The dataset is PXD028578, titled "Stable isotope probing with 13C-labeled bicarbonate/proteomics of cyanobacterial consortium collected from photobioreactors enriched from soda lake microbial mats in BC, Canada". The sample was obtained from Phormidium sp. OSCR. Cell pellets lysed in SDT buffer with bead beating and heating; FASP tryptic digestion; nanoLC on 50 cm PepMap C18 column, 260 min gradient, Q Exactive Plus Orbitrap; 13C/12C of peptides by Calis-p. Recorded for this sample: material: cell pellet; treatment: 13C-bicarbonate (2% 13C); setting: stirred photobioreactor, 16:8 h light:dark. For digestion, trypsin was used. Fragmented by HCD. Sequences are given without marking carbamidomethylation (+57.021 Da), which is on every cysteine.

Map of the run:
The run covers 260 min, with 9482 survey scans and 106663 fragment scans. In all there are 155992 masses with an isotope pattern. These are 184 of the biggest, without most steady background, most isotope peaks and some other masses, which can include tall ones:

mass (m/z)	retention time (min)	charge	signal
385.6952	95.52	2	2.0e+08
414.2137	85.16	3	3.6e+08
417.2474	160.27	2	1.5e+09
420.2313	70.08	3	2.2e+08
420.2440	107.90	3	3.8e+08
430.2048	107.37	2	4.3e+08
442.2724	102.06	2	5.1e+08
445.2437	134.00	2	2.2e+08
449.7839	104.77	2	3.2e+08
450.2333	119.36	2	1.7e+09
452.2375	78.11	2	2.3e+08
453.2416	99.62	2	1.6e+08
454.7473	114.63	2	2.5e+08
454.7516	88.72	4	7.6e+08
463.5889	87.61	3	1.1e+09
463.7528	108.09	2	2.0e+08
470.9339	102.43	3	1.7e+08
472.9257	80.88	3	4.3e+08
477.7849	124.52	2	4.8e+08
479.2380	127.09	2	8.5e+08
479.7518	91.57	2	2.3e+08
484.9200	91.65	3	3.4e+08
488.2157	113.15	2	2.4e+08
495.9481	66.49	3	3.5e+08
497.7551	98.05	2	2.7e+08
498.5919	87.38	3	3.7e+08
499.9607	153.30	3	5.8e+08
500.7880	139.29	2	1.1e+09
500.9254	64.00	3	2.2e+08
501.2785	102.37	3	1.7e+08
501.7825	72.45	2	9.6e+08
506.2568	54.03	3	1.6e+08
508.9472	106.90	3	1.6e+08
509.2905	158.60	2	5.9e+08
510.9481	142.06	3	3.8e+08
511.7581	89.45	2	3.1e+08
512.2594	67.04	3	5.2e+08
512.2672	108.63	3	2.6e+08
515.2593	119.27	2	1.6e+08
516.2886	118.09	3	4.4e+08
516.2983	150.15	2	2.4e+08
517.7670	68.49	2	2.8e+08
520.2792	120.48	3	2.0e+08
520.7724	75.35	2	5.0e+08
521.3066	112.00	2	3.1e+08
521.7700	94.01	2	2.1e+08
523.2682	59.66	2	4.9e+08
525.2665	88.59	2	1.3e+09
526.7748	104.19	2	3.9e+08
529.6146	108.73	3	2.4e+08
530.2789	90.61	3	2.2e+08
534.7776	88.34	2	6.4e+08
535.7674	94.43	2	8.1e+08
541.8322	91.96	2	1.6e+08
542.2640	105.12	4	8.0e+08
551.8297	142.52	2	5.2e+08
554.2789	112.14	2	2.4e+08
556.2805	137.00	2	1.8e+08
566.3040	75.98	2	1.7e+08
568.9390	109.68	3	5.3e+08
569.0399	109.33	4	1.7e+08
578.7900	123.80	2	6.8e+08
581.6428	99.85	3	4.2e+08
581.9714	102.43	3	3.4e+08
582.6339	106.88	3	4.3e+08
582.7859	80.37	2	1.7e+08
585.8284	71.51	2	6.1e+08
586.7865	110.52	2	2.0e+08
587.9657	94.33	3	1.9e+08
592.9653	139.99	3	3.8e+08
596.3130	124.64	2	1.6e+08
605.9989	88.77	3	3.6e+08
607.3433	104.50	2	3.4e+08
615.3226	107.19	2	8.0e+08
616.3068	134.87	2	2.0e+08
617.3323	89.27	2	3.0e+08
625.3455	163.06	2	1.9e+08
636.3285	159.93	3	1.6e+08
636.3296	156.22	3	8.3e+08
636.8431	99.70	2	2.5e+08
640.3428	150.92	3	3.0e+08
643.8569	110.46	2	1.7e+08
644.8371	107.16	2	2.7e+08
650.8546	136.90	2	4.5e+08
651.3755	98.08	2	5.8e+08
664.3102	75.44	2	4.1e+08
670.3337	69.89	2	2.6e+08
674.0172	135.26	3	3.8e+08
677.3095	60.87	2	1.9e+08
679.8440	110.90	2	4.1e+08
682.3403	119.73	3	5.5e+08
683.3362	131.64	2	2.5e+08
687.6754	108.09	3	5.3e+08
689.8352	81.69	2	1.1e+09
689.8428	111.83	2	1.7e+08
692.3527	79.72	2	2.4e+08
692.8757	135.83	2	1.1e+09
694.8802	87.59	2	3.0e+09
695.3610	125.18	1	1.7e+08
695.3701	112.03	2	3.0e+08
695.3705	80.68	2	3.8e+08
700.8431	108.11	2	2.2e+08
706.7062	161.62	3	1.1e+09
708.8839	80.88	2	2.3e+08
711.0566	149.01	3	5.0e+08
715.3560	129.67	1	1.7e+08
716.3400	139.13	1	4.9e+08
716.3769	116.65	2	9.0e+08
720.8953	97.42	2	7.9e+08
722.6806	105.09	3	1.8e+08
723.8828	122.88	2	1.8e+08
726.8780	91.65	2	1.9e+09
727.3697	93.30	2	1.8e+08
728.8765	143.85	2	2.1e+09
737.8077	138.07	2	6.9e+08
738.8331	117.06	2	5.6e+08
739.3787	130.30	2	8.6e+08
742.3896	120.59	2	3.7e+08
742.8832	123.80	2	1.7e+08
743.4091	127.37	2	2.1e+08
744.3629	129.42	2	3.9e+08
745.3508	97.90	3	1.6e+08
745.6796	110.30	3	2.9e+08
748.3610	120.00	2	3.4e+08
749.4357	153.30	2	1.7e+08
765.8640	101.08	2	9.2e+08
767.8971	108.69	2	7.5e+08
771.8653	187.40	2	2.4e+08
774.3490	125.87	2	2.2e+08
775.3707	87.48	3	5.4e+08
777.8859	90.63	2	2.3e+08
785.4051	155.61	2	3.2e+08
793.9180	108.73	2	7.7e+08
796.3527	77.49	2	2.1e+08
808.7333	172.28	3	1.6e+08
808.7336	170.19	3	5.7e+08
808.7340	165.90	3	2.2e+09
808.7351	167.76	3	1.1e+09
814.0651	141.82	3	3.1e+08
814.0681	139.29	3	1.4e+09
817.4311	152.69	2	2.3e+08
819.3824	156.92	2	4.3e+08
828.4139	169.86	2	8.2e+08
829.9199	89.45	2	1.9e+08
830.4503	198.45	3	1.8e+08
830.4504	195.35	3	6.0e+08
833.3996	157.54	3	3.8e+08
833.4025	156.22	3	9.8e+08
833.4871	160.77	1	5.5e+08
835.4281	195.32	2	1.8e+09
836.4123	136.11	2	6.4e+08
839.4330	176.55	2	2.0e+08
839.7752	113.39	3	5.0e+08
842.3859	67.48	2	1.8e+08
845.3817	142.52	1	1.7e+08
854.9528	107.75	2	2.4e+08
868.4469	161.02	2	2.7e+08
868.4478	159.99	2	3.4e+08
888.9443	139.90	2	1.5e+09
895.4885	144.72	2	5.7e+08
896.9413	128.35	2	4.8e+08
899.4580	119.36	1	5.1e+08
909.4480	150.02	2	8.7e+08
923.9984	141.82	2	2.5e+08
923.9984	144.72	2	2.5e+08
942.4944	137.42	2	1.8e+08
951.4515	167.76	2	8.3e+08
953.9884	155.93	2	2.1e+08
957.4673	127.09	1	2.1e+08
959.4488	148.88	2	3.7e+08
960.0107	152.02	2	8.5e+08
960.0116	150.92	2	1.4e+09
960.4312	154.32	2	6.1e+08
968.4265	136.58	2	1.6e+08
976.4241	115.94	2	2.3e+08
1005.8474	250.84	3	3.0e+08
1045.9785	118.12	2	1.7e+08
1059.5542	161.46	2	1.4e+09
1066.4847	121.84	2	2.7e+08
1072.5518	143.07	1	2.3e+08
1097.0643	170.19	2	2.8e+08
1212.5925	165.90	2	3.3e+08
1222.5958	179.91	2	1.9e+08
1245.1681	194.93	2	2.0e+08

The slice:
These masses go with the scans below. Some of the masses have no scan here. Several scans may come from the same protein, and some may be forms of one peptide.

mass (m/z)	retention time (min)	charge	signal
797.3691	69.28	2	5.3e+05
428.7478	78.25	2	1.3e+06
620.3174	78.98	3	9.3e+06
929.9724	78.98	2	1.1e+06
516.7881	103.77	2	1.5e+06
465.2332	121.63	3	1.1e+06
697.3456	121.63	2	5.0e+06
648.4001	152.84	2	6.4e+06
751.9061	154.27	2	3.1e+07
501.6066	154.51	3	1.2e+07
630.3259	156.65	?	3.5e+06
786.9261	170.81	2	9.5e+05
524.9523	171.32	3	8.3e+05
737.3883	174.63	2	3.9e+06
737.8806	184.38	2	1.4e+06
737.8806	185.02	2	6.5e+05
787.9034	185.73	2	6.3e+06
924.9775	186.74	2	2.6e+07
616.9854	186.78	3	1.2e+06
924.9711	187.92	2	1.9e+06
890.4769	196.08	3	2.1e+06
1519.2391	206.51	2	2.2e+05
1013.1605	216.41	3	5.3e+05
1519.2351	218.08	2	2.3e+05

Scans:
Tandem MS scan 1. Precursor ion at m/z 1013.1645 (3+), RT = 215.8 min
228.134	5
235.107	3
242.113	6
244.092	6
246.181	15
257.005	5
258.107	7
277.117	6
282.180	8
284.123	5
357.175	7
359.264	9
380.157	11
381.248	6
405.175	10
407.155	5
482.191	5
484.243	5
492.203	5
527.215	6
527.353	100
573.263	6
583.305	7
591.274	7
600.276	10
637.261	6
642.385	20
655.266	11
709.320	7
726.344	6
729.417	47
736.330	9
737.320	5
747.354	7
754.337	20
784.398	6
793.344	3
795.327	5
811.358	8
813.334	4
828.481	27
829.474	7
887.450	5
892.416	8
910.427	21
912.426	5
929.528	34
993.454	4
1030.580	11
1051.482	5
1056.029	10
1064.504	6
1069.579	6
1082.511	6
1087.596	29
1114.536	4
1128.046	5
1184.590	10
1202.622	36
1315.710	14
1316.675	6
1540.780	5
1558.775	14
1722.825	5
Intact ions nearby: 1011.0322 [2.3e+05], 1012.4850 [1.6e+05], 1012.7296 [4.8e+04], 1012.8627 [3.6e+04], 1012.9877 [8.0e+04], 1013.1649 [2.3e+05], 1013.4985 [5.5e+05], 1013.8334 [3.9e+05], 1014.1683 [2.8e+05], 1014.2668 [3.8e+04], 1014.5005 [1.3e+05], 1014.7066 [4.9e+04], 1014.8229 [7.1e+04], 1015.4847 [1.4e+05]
Possible sequences: unknown

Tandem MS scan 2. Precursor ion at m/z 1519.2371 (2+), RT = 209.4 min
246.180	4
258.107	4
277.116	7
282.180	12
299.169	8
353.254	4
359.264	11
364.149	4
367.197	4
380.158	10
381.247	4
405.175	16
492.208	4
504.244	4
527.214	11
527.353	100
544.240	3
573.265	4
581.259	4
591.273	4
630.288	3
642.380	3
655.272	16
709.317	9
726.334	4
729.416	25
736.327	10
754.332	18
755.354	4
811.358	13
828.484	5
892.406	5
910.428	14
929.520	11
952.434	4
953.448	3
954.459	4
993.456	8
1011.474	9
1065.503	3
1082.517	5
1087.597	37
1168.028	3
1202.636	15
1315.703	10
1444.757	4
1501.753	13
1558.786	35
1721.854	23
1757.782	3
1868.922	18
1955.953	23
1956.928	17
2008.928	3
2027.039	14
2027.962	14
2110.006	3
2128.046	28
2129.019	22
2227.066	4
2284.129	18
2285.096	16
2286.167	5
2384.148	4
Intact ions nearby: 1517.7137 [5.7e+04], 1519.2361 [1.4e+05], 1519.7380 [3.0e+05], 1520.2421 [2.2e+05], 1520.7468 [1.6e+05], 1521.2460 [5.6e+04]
Possible sequences: no peptide assigned

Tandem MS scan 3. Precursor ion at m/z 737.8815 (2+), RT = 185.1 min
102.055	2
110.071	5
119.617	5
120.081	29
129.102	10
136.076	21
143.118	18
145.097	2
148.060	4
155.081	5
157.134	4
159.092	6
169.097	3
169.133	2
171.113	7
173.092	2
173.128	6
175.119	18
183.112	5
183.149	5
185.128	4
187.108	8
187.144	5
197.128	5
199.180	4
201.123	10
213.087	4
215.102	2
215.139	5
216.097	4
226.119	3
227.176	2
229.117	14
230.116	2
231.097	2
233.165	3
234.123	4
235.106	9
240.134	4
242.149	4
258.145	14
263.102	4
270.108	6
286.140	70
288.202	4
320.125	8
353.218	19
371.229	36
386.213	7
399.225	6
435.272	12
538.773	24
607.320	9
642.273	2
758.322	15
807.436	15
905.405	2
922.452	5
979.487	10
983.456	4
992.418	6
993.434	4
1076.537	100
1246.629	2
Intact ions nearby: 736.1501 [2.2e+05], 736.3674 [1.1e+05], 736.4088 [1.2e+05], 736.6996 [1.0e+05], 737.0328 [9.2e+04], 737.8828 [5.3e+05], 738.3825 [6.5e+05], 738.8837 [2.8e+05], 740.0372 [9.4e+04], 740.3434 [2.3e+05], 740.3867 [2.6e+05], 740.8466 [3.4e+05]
Possible sequences:
  IN[Deamidated]GIPGDSLGDFLR | high
Annotation: 120.081 immonium F; 143.118 int GI-28; 155.081 int PG; 171.113 int GI; 175.119 y(1); 201.123 a(2); 229.117 b(2); 235.106 int DF-28; 258.145 a(3); 263.102 int DF; 270.108 int PGD; 286.140 b(3); 288.202 y(2); 320.125 int GDF; 371.229 a(4); 399.225 b(4); 435.272 y(3); 538.773 y(10)(2+); 607.320 y(5); 807.436 y(7); 979.487 y(9); 1076.537 y(10)

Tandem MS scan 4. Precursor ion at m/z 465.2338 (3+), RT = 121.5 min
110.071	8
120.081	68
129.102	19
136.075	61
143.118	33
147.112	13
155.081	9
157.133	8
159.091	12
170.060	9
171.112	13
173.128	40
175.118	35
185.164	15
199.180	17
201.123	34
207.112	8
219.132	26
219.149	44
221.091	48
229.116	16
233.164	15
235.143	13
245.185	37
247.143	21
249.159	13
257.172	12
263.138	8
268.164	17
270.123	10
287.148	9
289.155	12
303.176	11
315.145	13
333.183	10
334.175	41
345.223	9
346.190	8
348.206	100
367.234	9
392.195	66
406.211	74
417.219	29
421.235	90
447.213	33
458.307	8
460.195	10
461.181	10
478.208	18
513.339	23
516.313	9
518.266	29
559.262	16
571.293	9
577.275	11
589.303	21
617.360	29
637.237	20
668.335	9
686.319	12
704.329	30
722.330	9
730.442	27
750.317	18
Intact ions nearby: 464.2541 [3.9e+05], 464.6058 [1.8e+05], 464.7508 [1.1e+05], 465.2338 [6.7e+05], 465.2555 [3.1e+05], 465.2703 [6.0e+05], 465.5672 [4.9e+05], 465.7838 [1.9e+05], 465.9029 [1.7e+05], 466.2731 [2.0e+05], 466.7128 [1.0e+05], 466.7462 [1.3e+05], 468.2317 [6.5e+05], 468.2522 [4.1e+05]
Possible sequences:
  QWYVIDATNQR | high
Annotation: 136.075 immonium Y; 159.091 immonium W; 175.118 y(1); 287.148 a(2); 303.176 y(2); 315.145 b(2); 417.219 y(3); 460.195 b(3)-18; 461.181 b(3)-17; 478.208 b(3); 518.266 y(4); 559.262 b(4)-18; 571.293 y(5)-18; 577.275 b(4); 589.303 y(5); 686.319 y(6)-18; 704.329 y(6)

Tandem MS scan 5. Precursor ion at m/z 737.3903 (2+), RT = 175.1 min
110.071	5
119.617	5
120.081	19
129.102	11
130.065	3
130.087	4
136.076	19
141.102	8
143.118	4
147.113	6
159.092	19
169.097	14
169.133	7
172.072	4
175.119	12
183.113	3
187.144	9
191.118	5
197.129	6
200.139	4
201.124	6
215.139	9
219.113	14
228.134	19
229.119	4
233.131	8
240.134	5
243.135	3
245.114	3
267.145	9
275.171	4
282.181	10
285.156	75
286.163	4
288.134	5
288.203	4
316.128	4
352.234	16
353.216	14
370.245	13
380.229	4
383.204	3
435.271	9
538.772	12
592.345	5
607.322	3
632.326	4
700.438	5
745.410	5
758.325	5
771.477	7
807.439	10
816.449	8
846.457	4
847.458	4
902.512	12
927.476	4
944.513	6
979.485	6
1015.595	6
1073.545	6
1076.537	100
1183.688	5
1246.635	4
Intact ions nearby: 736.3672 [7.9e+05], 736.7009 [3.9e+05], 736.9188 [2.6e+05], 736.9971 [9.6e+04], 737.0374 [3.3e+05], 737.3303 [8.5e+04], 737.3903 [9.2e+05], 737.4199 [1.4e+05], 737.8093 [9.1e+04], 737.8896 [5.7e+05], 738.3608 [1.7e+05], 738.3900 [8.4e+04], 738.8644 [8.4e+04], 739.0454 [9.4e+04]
Relative to scan 3, this peptide measures about 0.98 Da lighter. Shared peaks include scan 3's y(1), y(2), y(3), y(5), y(7), y(9), y(10) and y(10)(2+). Shifted by that mass: that scan's b(2) to 228.134, b(3) to 285.156.
Possible sequences:
  INGIPGDSLGDFLR | high
Annotation: 120.081 immonium F; 172.072 int NG; 175.119 y(1); 183.113 int SL-18; 200.139 a(2); 201.124 int SL; 228.134 b(2); 267.145 b(3)-18; 285.156 b(3); 288.203 y(2); 380.229 b(4)-18; 435.271 y(3); 538.772 y(10)(2+); 607.322 y(5); 807.439 y(7); 979.485 y(9); 1076.537 y(10); 1246.635 y(12)

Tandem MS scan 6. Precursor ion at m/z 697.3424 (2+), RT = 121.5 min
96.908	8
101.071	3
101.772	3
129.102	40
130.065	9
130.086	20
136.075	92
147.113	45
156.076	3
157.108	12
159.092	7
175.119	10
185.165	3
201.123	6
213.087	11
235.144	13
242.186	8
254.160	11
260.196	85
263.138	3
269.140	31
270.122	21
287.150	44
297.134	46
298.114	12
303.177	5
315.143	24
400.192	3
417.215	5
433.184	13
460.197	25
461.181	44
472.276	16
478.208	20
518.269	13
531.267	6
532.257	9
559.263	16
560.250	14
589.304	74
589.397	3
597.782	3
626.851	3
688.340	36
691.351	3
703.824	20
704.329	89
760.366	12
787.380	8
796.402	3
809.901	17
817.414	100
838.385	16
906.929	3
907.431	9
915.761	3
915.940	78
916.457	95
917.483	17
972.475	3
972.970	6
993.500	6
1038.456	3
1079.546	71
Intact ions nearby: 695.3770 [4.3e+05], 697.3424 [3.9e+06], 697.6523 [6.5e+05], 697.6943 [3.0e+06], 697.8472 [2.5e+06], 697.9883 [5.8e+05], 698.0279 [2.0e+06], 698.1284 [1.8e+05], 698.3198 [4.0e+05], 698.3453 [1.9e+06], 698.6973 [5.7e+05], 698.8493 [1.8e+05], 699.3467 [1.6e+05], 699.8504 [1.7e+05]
Same neutral mass as scan 4, in a different charge state and at about the same time. The peaks in common include that scan's b(2), b(3), y(1), y(2), y(3), y(4), y(5) and y(6).
Possible sequences:
  QWYVIDATNQR | fairly high
Annotation: 101.071 a(1); 136.075 immonium Y; 157.108 y(1)-18; 159.092 immonium W; 175.119 y(1); 235.144 int YV-28; 263.138 int YV; 287.150 a(2); 297.134 b(2)-18; 303.177 y(2); 315.143 b(2); 400.192 y(3)-17; 417.215 y(3); 460.197 b(3)-18; 461.181 b(3)-17; 478.208 b(3); 518.269 y(4); 531.267 y(9)-18(2+); 559.263 b(4)-18; 560.250 b(4)-17; 589.304 y(5); 688.340 prec-18(2+); 704.329 y(6); 787.380 b(6)-18; 817.414 y(7); 1079.546 y(9)

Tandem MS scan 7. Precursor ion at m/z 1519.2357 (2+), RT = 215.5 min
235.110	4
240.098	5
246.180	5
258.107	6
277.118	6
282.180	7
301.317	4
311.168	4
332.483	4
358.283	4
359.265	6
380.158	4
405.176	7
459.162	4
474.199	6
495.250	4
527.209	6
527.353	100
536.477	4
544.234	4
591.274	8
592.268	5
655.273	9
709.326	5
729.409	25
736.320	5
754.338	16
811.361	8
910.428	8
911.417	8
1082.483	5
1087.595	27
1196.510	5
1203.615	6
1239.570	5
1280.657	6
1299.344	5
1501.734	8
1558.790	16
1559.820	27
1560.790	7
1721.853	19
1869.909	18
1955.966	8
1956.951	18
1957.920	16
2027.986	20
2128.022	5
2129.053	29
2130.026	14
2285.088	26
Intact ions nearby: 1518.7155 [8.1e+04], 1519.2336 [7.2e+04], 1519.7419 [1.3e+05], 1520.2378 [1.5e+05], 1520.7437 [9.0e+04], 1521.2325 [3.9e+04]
Possible sequences: no confident match

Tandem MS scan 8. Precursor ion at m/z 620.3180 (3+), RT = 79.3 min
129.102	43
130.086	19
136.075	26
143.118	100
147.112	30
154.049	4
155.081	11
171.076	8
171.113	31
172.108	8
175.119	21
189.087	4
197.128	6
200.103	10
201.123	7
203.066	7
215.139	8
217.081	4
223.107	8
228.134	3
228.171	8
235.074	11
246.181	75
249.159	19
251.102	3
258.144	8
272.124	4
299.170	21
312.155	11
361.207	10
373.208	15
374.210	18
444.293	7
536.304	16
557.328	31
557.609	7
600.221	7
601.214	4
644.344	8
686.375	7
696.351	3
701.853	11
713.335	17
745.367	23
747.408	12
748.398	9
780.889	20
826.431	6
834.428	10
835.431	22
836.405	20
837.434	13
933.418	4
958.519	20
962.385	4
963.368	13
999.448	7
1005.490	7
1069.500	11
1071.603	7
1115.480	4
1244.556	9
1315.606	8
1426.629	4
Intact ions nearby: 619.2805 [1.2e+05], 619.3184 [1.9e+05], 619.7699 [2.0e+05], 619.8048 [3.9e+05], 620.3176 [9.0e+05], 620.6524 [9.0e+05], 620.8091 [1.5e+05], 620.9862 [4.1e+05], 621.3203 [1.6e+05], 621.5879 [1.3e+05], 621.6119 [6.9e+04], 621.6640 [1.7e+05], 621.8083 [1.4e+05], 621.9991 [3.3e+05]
Possible sequences:
  AVQASDTDLGSKEPVDVK | high
Annotation: 129.102 y(1)-18; 130.086 y(1)-17; 143.118 a(2); 147.112 y(1); 171.113 b(2); 172.108 int QA-28; 189.087 int DT-28; 197.128 int PV; 200.103 int QA; 203.066 int SD; 217.081 int DT; 228.134 int VQ; 228.171 y(2)-18; 246.181 y(2); 258.144 int KE; 299.170 b(3); 312.155 int PVD; 361.207 y(3); 536.304 y(10)(2+); 557.328 y(5); 644.344 y(12)(2+); 686.375 y(6); 701.853 y(13)(2+); 745.367 y(14)(2+); 780.889 y(15)(2+); 836.405 y(16)-17(2+); 958.519 y(9); 1071.603 y(10)

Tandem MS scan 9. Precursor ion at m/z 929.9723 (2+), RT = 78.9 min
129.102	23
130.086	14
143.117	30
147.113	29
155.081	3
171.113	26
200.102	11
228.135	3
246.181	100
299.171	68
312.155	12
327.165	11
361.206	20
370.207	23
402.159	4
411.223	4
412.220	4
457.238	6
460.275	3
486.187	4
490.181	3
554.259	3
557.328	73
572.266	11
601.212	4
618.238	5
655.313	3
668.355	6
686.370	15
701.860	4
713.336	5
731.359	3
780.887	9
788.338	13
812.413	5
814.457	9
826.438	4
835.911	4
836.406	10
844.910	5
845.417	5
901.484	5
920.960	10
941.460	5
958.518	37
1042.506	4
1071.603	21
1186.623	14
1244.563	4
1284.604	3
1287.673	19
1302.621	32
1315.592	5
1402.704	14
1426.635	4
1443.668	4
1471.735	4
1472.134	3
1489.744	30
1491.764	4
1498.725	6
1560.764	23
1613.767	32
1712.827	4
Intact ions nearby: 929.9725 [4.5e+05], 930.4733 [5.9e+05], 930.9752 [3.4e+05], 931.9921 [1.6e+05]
The same neutral mass as scan 8, at another charge and at about the same time. The peaks in common include that scan's y(2), y(3), y(5), y(6), y(9), y(10), y(13)(2+) and y(15)(2+).
Possible sequences:
  AVQASDTDLGSKEPVDVK | high
Annotation: 129.102 y(1)-18; 130.086 y(1)-17; 143.117 a(2); 147.113 y(1); 171.113 b(2); 200.102 int QA; 228.135 int VQ; 246.181 y(2); 299.171 b(3); 312.155 int PVD; 361.206 y(3); 370.207 b(4); 402.159 int QASD; 411.223 int PVDV; 457.238 b(5); 460.275 y(4); 554.259 b(6)-18; 557.328 y(5); 572.266 b(6); 668.355 y(6)-18; 686.370 y(6); 701.860 y(13)(2+); 780.887 y(15)(2+); 788.338 b(8); 814.457 y(7); 835.911 y(16)-18(2+); 836.406 y(16)-17(2+); 844.910 y(16)(2+); 845.417 y(16)(2+) M+1; 901.484 y(8); 920.960 prec-18(2+); 958.518 y(9); 1071.603 y(10); 1186.623 y(11); 1284.604 b(13)-18; 1287.673 y(12); 1302.621 b(13); 1402.704 y(13); 1471.735 y(14)-18; 1489.744 y(14); 1498.725 b(15); 1560.764 y(15); 1613.767 b(16); 1712.827 b(17)

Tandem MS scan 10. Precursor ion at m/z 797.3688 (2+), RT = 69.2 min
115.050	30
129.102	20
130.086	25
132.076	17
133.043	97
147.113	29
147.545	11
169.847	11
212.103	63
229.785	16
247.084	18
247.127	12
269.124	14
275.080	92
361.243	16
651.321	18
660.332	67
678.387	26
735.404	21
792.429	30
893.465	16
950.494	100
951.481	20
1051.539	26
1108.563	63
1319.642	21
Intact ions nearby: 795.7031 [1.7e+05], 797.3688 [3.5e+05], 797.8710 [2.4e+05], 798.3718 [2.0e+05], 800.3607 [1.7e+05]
Possible sequences:
  GGCPNGTGTGGPGYTIK | high
Annotation: 115.050 b(2); 129.102 y(1)-18; 130.086 y(1)-17; 133.043 immonium C(cam); 147.113 y(1); 212.103 int PN; 247.084 a(3); 269.124 int PNG; 275.080 b(3); 361.243 y(3); 651.321 y(14)-18(2+); 660.332 y(14)(2+); 678.387 y(6); 735.404 y(7); 792.429 y(8); 893.465 y(9); 950.494 y(10); 1051.539 y(11); 1108.563 y(12); 1319.642 y(14)

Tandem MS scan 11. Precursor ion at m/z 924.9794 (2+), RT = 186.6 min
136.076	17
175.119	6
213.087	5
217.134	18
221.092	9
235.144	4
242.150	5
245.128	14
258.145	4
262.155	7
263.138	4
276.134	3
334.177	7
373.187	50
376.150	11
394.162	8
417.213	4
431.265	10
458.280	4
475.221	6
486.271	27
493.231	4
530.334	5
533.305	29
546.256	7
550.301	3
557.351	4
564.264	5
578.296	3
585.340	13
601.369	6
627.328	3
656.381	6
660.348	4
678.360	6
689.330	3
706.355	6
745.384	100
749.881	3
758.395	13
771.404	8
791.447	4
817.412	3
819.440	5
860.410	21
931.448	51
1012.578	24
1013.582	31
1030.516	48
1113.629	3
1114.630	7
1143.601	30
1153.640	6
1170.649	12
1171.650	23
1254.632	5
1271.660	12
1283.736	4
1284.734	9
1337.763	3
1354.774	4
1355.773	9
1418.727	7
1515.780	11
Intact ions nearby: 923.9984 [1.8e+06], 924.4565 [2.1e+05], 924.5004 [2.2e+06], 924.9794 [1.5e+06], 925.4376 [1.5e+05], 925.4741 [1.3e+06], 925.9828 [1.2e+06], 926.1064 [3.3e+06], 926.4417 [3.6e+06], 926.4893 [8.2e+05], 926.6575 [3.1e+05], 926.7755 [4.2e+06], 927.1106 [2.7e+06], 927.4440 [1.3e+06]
Possible sequences:
  YGLPFQLVADPDGTVTR | high
Annotation: 136.076 immonium Y; 175.119 y(1); 213.087 int DP; 217.134 int PF-28; 221.092 b(2); 242.150 int QL; 245.128 int PF; 258.145 int GTV; 276.134 int FQ; 334.177 b(3); 373.187 int PFQ; 486.271 int LPFQ; 533.305 y(5); 550.301 a(5); 578.296 b(5); 585.340 int PFQLV; 627.328 y(12)-18(2+); 656.381 int PFQLVA; 678.360 a(6); 689.330 b(6)-17; 706.355 b(6); 745.384 y(7); 749.881 y(14)-17(2+); 758.395 y(14)(2+); 791.447 a(7); 819.440 b(7); 860.410 y(8); 931.448 y(9); 1030.516 y(10); 1143.601 y(11); 1254.632 y(12)-17; 1271.660 y(12); 1418.727 y(13); 1515.780 y(14)
Probable co-eluting peptide: ETYVALGTPGASVAVGVQK, charge 2, m/z 924.00; its peaks: 394.162 b(3); 493.231 b(4); 530.334 y(5); 564.264 b(5); 601.369 y(6); 1012.578 y(11); 1113.629 y(12); 1170.649 y(13); 1283.736 y(14); 1354.774 y(15)

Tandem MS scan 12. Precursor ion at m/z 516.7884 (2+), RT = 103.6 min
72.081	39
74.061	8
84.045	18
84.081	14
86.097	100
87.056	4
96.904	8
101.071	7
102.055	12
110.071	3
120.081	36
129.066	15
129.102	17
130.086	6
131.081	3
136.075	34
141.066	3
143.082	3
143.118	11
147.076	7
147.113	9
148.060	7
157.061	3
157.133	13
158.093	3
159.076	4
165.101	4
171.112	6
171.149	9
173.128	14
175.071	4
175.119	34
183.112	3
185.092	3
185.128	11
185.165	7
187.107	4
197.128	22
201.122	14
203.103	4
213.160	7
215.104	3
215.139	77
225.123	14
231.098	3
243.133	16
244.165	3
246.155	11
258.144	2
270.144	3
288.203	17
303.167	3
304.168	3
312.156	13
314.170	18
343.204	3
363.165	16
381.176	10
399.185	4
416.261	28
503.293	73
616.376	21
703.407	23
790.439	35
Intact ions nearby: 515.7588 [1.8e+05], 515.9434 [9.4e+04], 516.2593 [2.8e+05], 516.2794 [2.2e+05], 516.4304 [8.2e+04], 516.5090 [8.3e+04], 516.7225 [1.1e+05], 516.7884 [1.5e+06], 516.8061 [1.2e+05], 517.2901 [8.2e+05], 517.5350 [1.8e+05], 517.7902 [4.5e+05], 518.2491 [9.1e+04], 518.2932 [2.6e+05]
Possible sequences:
  ELSSLSGLAR | high
Annotation: 84.045 immonium E-18; 86.097 immonium L/I; 102.055 a(1); 143.118 int GL-28; 147.076 int SS-28; 157.061 int SS-18; 157.133 int LA-28; 158.093 y(1)-17; 171.112 int GL; 173.128 int LS-28; 175.071 int SS; 175.119 y(1); 183.112 int LS-18; 185.128 int LA; 201.122 int LS; 215.139 a(2); 225.123 b(2)-18; 243.133 b(2); 246.155 y(2); 258.144 int LSG; 312.156 b(3)-18; 343.204 y(7)-18(2+); 399.185 b(4)-18; 416.261 y(4); 503.293 y(5); 616.376 y(6); 703.407 y(7); 790.439 y(8)

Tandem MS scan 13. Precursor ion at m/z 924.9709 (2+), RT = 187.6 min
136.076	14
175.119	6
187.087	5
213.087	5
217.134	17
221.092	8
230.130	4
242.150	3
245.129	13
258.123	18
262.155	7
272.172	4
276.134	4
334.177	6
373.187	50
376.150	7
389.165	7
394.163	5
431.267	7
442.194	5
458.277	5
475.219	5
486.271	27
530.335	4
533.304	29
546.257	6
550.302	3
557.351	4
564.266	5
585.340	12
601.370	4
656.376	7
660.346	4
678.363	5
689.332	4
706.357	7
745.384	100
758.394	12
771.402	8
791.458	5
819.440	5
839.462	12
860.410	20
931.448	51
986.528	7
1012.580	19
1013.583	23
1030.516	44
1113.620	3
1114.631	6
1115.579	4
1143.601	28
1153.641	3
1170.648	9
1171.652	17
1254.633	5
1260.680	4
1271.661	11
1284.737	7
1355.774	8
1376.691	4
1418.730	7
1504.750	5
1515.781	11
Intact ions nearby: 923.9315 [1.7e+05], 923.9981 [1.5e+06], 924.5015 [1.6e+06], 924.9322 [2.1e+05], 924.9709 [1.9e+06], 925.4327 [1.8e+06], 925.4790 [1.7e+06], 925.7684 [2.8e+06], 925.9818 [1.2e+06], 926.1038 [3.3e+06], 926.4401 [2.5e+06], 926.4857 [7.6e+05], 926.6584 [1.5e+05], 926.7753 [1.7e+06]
The same precursor as scan 11. The peaks in common include scan 11's y(8), y(9), y(10), y(11), y(12), y(13), y(14) and y(14)(2+).
Possible sequences:
  YGLPFQLVADPDGTVTR | fairly high
Annotation: 136.076 immonium Y; 175.119 y(1); 213.087 int DP; 217.134 int PF-28; 221.092 b(2); 242.150 int QL; 245.129 int PF; 276.134 int FQ; 334.177 b(3); 373.187 int PFQ; 458.277 y(4)-18; 486.271 int LPFQ; 533.304 y(5); 585.340 int PFQLV; 656.376 int PFQLVA; 678.363 a(6); 689.332 b(6)-17; 706.357 b(6); 745.384 y(7); 758.394 y(14)(2+); 819.440 b(7); 860.410 y(8); 931.448 y(9); 1030.516 y(10); 1143.601 y(11); 1254.633 y(12)-17; 1271.661 y(12); 1418.730 y(13); 1515.781 y(14)
Probable co-eluting peptide: ETYVALGTPGASVAVGVQK, charge 2, m/z 924.00; its peaks: 394.163 b(3); 564.266 b(5); 601.370 y(6); 1012.580 y(11); 1113.620 y(12); 1170.648 y(13)

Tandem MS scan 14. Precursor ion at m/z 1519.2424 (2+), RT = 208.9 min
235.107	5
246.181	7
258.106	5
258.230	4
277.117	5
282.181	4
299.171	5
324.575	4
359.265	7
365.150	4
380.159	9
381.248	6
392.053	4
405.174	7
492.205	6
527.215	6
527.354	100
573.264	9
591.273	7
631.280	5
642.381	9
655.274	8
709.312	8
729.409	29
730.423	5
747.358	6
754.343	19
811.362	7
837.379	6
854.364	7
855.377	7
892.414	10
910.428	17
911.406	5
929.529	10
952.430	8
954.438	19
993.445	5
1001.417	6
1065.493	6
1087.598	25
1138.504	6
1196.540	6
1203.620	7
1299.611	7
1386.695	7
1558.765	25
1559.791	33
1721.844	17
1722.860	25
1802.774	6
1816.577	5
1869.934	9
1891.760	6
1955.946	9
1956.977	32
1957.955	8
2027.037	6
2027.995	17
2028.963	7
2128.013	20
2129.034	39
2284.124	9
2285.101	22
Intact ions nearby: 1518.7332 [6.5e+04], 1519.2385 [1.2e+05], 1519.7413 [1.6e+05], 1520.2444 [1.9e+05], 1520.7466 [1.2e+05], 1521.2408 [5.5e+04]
Possible sequences:
  YSFEQVGVTASFYGGELD[Methyl]GSSISDPALVK | very low
  YSFEQVGVTASFYGGE[Methyl]LDGSSISDPALVK | very low
Same sequence; the site is what is uncertain.
Annotation (top candidate): 235.107 int SF; 246.181 y(2); 258.106 int EQ; 277.117 int FE; 282.181 int PAL; 359.265 y(3); 380.159 b(3)-18; 381.248 int PALV; 405.174 int FEQ; 492.205 int SFEQ; 527.215 b(4); 527.354 y(5); 642.381 y(6); 655.274 b(5); 729.409 y(7); 754.343 b(6); 811.362 b(7); 892.414 b(8)-18; 910.428 b(8); 929.529 y(9); 1065.493 b(10)-17; 1299.611 b(12)-17; 1558.765 y(16); 1721.844 y(17); 1722.860 y(17) M+1; 1955.946 y(19); 2128.013 y(21); 2129.034 y(21) M+1; 2284.124 y(23)

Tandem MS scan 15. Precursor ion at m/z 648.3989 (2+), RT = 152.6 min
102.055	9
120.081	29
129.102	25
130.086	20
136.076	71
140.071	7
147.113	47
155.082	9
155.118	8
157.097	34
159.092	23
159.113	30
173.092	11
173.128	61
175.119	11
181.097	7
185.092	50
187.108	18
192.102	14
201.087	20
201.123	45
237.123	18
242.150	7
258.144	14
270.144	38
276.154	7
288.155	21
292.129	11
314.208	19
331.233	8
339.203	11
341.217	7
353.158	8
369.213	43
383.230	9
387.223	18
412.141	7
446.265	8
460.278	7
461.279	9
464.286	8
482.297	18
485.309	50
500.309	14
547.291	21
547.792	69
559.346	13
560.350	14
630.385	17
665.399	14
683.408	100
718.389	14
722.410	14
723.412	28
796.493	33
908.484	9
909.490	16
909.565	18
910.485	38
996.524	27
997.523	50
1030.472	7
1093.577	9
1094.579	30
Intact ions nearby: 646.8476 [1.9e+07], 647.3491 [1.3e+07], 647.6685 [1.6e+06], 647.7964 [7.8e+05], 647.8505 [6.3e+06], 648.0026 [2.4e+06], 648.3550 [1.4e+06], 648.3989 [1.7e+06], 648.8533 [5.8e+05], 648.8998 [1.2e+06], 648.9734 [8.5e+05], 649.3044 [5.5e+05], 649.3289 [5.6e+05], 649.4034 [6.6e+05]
Possible sequences:
  SVTVLIPTPLQK | high
Annotation: 129.102 y(1)-18; 130.086 y(1)-17; 147.113 y(1); 159.113 a(2); 187.108 b(2); 258.144 y(2)-17; 270.144 b(3)-18; 288.155 b(3); 314.208 int TVL; 339.203 int PLQ; 369.213 b(4)-18; 387.223 b(4); 482.297 b(5)-18; 485.309 y(4); 500.309 b(5); 665.399 y(6)-18; 683.408 y(6); 796.493 y(7)

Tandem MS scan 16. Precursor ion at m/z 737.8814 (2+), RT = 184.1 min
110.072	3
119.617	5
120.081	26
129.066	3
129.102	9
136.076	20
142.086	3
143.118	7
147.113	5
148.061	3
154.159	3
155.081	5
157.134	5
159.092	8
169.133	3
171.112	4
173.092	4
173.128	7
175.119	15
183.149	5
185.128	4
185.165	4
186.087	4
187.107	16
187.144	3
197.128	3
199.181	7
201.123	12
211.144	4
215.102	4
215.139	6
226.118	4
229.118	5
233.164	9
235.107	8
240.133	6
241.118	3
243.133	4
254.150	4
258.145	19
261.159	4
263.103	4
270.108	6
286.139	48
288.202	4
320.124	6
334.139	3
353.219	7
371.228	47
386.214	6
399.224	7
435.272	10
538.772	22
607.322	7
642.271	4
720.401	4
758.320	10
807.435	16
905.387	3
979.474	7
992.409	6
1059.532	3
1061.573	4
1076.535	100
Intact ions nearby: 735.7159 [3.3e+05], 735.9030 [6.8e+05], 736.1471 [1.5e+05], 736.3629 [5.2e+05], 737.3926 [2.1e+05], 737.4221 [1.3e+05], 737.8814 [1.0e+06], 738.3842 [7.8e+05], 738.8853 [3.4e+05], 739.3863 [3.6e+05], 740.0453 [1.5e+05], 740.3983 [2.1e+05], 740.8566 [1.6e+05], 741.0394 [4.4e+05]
The same precursor as scan 3. The peaks in common include scan 3's y(1), y(2), y(3), y(5), y(7), y(9), y(10) and y(10)(2+).
Possible sequences:
  IN[Deamidated]GIPGDSLGDFLR | high
Annotation: 120.081 immonium F; 143.118 int GI-28; 155.081 int PG; 171.112 int GI; 175.119 y(1); 183.149 int IP-28; 201.123 a(2); 211.144 int IP; 229.118 b(2); 233.164 int FL-28; 235.107 int DF-28; 258.145 a(3); 261.159 int FL; 263.103 int DF; 270.108 int PGD; 286.139 b(3); 288.202 y(2); 320.124 int GDF; 371.228 a(4); 399.224 b(4); 435.272 y(3); 538.772 y(10)(2+); 607.322 y(5); 720.401 y(6); 807.435 y(7); 979.474 y(9); 1076.535 y(10)

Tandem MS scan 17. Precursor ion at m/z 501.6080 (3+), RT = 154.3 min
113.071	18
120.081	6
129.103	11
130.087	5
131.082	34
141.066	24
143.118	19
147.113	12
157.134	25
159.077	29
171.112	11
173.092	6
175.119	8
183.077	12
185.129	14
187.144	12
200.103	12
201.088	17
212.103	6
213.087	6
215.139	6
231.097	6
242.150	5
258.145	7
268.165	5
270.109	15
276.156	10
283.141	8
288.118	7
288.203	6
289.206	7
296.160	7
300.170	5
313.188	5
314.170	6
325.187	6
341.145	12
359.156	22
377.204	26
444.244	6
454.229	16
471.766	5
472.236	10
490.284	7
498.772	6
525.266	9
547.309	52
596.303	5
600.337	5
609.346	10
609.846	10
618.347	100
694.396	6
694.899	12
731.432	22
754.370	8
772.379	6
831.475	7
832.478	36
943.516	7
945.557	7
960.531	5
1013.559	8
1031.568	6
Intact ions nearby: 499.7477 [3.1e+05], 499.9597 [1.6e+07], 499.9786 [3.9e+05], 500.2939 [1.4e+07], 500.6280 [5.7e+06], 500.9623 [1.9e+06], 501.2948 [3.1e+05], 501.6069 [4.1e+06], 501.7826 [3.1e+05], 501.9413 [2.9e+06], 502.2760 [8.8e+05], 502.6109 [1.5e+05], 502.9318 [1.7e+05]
Possible sequences:
  GTEAIAQTLAGLTEK | high
Annotation: 129.103 y(1)-18; 130.087 y(1)-17; 131.082 a(2); 141.066 b(2)-18; 143.118 int GL-28; 147.113 y(1); 157.134 int AI-28; 159.077 b(2); 171.112 int GL; 173.092 int EA-28; 183.077 int EA-18; 185.129 int AI; 187.144 int TL-28; 200.103 int AQ; 201.088 int EA; 213.087 int TE-18; 215.139 int TL; 231.097 int TE; 242.150 int LAG; 258.145 y(2)-18; 270.109 b(3)-18; 276.156 y(2); 288.118 b(3); 296.160 int EAI-18; 313.188 int IAQ; 314.170 int EAI; 341.145 b(4)-18; 359.156 b(4); 377.204 y(3); 444.244 a(5); 454.229 b(5)-18; 471.766 y(9)-18(2+); 472.236 b(5); 490.284 y(4); 525.266 b(6)-18; 547.309 y(5); 600.337 y(6)-18; 618.347 y(6); 731.432 y(7); 754.370 b(8)-18; 772.379 b(8); 832.478 y(8); 943.516 y(9)-17; 960.531 y(9); 1013.559 y(10)-18; 1031.568 y(10)

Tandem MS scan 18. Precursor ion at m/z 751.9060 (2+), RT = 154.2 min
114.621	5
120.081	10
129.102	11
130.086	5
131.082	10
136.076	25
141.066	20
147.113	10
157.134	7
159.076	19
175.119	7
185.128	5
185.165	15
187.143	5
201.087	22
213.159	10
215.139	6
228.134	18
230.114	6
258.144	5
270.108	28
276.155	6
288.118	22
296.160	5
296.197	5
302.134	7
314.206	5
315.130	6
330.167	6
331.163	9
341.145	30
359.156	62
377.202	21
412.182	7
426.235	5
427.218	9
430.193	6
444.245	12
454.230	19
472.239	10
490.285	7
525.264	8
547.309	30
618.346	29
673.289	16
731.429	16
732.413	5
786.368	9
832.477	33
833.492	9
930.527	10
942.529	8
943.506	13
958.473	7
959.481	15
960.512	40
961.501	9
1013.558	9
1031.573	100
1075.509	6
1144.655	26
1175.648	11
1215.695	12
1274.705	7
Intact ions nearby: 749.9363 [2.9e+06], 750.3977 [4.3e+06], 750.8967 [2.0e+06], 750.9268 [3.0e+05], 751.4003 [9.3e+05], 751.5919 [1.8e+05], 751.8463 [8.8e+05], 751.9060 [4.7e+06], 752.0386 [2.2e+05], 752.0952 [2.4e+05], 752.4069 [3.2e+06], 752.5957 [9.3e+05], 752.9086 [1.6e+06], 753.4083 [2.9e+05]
Same neutral mass as scan 17, at another charge and at about the same time. Shared peaks include scan 17's y(2), y(3), y(4), y(5), y(6), y(7), y(8) and y(10).
Possible sequences:
  GTEAIAQTLAGLTEK | high
Annotation: 129.102 y(1)-18; 130.086 y(1)-17; 131.082 a(2); 141.066 b(2)-18; 147.113 y(1); 157.134 int AI-28; 159.076 b(2); 185.128 int AI; 187.143 int TL-28; 201.087 int EA; 215.139 int TL; 230.114 int QT; 258.144 y(2)-18; 270.108 b(3)-18; 276.155 y(2); 288.118 b(3); 302.134 int TEA; 331.163 a(4); 341.145 b(4)-18; 359.156 b(4); 377.202 y(3); 444.245 a(5); 454.230 b(5)-18; 472.239 b(5); 490.285 y(4); 525.264 b(6)-18; 547.309 y(5); 618.346 y(6); 731.429 y(7); 832.477 y(8); 942.529 y(9)-18; 943.506 y(9)-17; 1013.558 y(10)-18; 1031.573 y(10); 1144.655 y(11); 1215.695 y(12)

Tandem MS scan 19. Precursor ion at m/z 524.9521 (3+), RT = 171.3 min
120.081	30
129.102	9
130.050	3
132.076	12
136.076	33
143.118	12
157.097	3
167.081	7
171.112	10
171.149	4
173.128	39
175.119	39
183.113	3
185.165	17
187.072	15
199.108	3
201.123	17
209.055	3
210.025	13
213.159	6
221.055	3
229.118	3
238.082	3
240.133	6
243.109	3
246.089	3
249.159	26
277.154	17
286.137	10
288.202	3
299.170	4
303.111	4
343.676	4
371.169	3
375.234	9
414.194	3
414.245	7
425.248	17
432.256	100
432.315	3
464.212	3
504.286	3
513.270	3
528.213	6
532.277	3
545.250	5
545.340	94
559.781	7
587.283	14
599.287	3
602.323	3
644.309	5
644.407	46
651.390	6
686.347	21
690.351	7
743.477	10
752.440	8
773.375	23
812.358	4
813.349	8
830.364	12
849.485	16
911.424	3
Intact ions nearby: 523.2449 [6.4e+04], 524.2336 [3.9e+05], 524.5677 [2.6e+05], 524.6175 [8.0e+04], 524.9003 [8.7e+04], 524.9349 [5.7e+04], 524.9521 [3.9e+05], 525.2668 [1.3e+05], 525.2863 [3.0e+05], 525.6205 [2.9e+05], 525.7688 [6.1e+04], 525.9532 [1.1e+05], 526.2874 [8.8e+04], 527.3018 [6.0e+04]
Possible sequences: none found

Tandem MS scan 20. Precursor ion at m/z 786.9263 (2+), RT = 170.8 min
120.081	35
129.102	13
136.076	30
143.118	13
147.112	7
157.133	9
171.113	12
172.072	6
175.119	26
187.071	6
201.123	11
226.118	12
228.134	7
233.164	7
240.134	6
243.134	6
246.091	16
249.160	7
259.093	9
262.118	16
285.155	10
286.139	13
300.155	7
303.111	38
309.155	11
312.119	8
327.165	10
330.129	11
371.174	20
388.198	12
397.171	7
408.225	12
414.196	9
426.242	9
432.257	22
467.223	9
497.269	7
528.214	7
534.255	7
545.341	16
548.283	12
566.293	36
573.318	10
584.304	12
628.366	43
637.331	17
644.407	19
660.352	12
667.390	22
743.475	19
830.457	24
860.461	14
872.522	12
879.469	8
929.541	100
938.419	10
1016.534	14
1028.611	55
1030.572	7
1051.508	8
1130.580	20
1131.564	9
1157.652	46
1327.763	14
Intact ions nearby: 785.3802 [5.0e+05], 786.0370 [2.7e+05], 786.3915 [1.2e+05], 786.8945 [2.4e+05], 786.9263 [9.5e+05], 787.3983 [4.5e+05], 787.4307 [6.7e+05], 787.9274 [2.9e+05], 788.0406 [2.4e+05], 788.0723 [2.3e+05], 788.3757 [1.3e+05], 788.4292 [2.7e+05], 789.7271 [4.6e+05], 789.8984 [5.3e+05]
Possible sequences: unknown

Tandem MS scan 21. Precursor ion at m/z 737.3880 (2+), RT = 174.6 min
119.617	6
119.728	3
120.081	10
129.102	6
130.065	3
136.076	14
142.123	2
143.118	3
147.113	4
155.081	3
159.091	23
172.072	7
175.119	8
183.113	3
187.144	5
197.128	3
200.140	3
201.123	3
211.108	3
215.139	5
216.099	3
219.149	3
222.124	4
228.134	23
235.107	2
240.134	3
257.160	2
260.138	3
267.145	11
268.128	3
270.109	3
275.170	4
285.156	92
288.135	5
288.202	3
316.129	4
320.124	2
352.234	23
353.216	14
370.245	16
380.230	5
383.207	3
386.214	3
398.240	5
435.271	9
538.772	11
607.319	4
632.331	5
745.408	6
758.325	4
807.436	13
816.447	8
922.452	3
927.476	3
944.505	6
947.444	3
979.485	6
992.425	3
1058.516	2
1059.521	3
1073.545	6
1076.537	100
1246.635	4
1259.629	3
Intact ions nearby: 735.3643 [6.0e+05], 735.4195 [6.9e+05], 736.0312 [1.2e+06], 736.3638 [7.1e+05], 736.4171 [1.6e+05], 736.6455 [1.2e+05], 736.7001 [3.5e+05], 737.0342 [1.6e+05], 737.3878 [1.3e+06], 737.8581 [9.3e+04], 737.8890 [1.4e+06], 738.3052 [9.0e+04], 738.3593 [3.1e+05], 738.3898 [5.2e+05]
Same precursor as scan 5. Recurring here: that scan's y(2), y(3), y(5), y(7), y(9), y(10), y(10)(2+) and y(12).
Possible sequences:
  INGIPGDSLGDFLR | high
Annotation: 120.081 immonium F; 155.081 int PG; 172.072 int NG; 175.119 y(1); 183.113 int SL-18; 200.140 a(2); 201.123 int SL; 211.108 b(2)-17; 228.134 b(2); 257.160 a(3); 267.145 b(3)-18; 268.128 b(3)-17; 270.109 int PGD; 285.156 b(3); 288.202 y(2); 320.124 int GDF; 370.245 a(4); 380.230 b(4)-18; 398.240 b(4); 435.271 y(3); 538.772 y(10)(2+); 607.319 y(5); 807.436 y(7); 979.485 y(9); 1076.537 y(10); 1246.635 y(12)

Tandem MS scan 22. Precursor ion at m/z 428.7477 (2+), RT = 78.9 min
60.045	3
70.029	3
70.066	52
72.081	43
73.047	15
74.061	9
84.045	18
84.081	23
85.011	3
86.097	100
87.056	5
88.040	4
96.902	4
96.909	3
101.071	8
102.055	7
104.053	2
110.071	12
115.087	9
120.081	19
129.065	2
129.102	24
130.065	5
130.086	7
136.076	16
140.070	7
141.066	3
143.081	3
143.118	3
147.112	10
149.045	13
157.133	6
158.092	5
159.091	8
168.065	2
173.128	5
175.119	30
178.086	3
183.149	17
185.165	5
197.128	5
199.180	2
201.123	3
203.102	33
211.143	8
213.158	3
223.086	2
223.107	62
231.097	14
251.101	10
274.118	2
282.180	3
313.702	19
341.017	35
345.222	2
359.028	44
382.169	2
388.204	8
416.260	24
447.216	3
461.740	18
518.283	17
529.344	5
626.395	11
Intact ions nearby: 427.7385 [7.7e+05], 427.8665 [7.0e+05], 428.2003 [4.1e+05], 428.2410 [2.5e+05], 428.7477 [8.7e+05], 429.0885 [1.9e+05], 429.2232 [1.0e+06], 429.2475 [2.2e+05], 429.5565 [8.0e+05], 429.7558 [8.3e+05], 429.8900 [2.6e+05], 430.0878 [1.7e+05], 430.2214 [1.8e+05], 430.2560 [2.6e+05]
Possible sequences:
  TEPLAGIR | medium
Annotation: 70.066 immonium P; 74.061 a(1); 84.045 immonium E-18; 86.097 immonium L/I; 102.055 immonium E; 158.092 y(1)-17; 175.119 y(1); 203.102 a(2); 231.097 b(2); 282.180 int PLA; 313.702 y(6)(2+); 345.222 y(3); 416.260 y(4); 529.344 y(5); 626.395 y(6)

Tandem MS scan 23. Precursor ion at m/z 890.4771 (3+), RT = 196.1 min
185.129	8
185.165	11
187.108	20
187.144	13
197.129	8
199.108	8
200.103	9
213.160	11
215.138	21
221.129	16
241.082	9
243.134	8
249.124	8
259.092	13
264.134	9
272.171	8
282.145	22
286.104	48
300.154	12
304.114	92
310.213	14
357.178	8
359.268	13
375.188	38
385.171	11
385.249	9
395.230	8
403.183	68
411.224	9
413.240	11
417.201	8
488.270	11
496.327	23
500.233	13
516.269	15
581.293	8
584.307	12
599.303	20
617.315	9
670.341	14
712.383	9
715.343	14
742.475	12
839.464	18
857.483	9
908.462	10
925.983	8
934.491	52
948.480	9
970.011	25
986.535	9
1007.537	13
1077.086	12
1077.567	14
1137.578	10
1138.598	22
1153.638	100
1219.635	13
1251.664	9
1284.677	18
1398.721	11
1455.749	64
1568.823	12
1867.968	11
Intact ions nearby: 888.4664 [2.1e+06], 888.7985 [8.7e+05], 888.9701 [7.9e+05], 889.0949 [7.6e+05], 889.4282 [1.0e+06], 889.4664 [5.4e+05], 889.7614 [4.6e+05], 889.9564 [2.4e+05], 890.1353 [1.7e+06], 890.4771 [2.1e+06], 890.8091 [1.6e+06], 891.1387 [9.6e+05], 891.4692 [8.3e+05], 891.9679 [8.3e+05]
Possible sequences:
  STDVITLAPTTIGNMPAQDFVHLVK at M+1 | high
Annotation: 185.129 int LA; 185.165 int VI-28; 187.144 int IT-28; 197.129 int IT-18; 199.108 int PT; 200.103 int AQ; 213.160 int VI; 215.138 int IT; 282.145 int PTT-18; 286.104 b(3)-18; 300.154 int PTT; 304.114 b(3); 359.268 y(3); 375.188 a(4); 385.171 b(4)-18; 403.183 b(4); 413.240 int PTTI; 488.270 a(5); 496.327 y(4); 516.269 b(5); 584.307 int PTTIGN; 599.303 b(6)-18; 617.315 b(6); 712.383 b(7)-18; 742.475 y(6); 857.483 y(7); 925.983 y(17)-17(2+); 934.491 y(17)(2+); 970.011 y(18)(2+); 1077.086 y(20)(2+); 1153.638 y(10); 1284.677 y(11); 1398.721 y(12); 1455.749 y(13); 1568.823 y(14); 1867.968 y(17)

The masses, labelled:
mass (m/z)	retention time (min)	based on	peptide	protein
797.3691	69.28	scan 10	GGCPNGTGTGGPGYTIK	-
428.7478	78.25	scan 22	TEPLAGIR (uncertain)	Transcriptional regulator, Crp/Fnr family (K9VJF8), if the peptide is right
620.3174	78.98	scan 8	AVQASDTDLGSKEPVDVK	-
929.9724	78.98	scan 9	AVQASDTDLGSKEPVDVK	-
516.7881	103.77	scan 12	ELSSLSGLAR	Transcriptional regulator, Crp/Fnr family (K9VJF8)
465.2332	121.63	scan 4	QWYVIDATNQR	-
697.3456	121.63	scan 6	QWYVIDATNQR	-
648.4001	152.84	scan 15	SVTVLIPTPLQK	-
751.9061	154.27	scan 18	GTEAIAQTLAGLTEK	-
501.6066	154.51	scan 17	GTEAIAQTLAGLTEK	-
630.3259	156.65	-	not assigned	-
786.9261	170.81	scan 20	not assigned	-
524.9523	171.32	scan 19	not assigned	-
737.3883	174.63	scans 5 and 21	INGIPGDSLGDFLR	-
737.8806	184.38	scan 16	IN[Deamidated]GIPGDSLGDFLR	-
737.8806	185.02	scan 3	IN[Deamidated]GIPGDSLGDFLR	-
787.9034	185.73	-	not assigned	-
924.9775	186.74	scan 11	YGLPFQLVADPDGTVTR	-
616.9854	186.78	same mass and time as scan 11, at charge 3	YGLPFQLVADPDGTVTR	-
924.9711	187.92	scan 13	YGLPFQLVADPDGTVTR	-
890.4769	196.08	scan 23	STDVITLAPTTIGNMPAQDFVHLVK at M+1	-
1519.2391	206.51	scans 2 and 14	YSFEQVGVTASFYGGELD[Methyl]GSSISDPALVK (only a guess)	-
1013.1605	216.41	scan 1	not assigned	-
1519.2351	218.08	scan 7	not assigned	-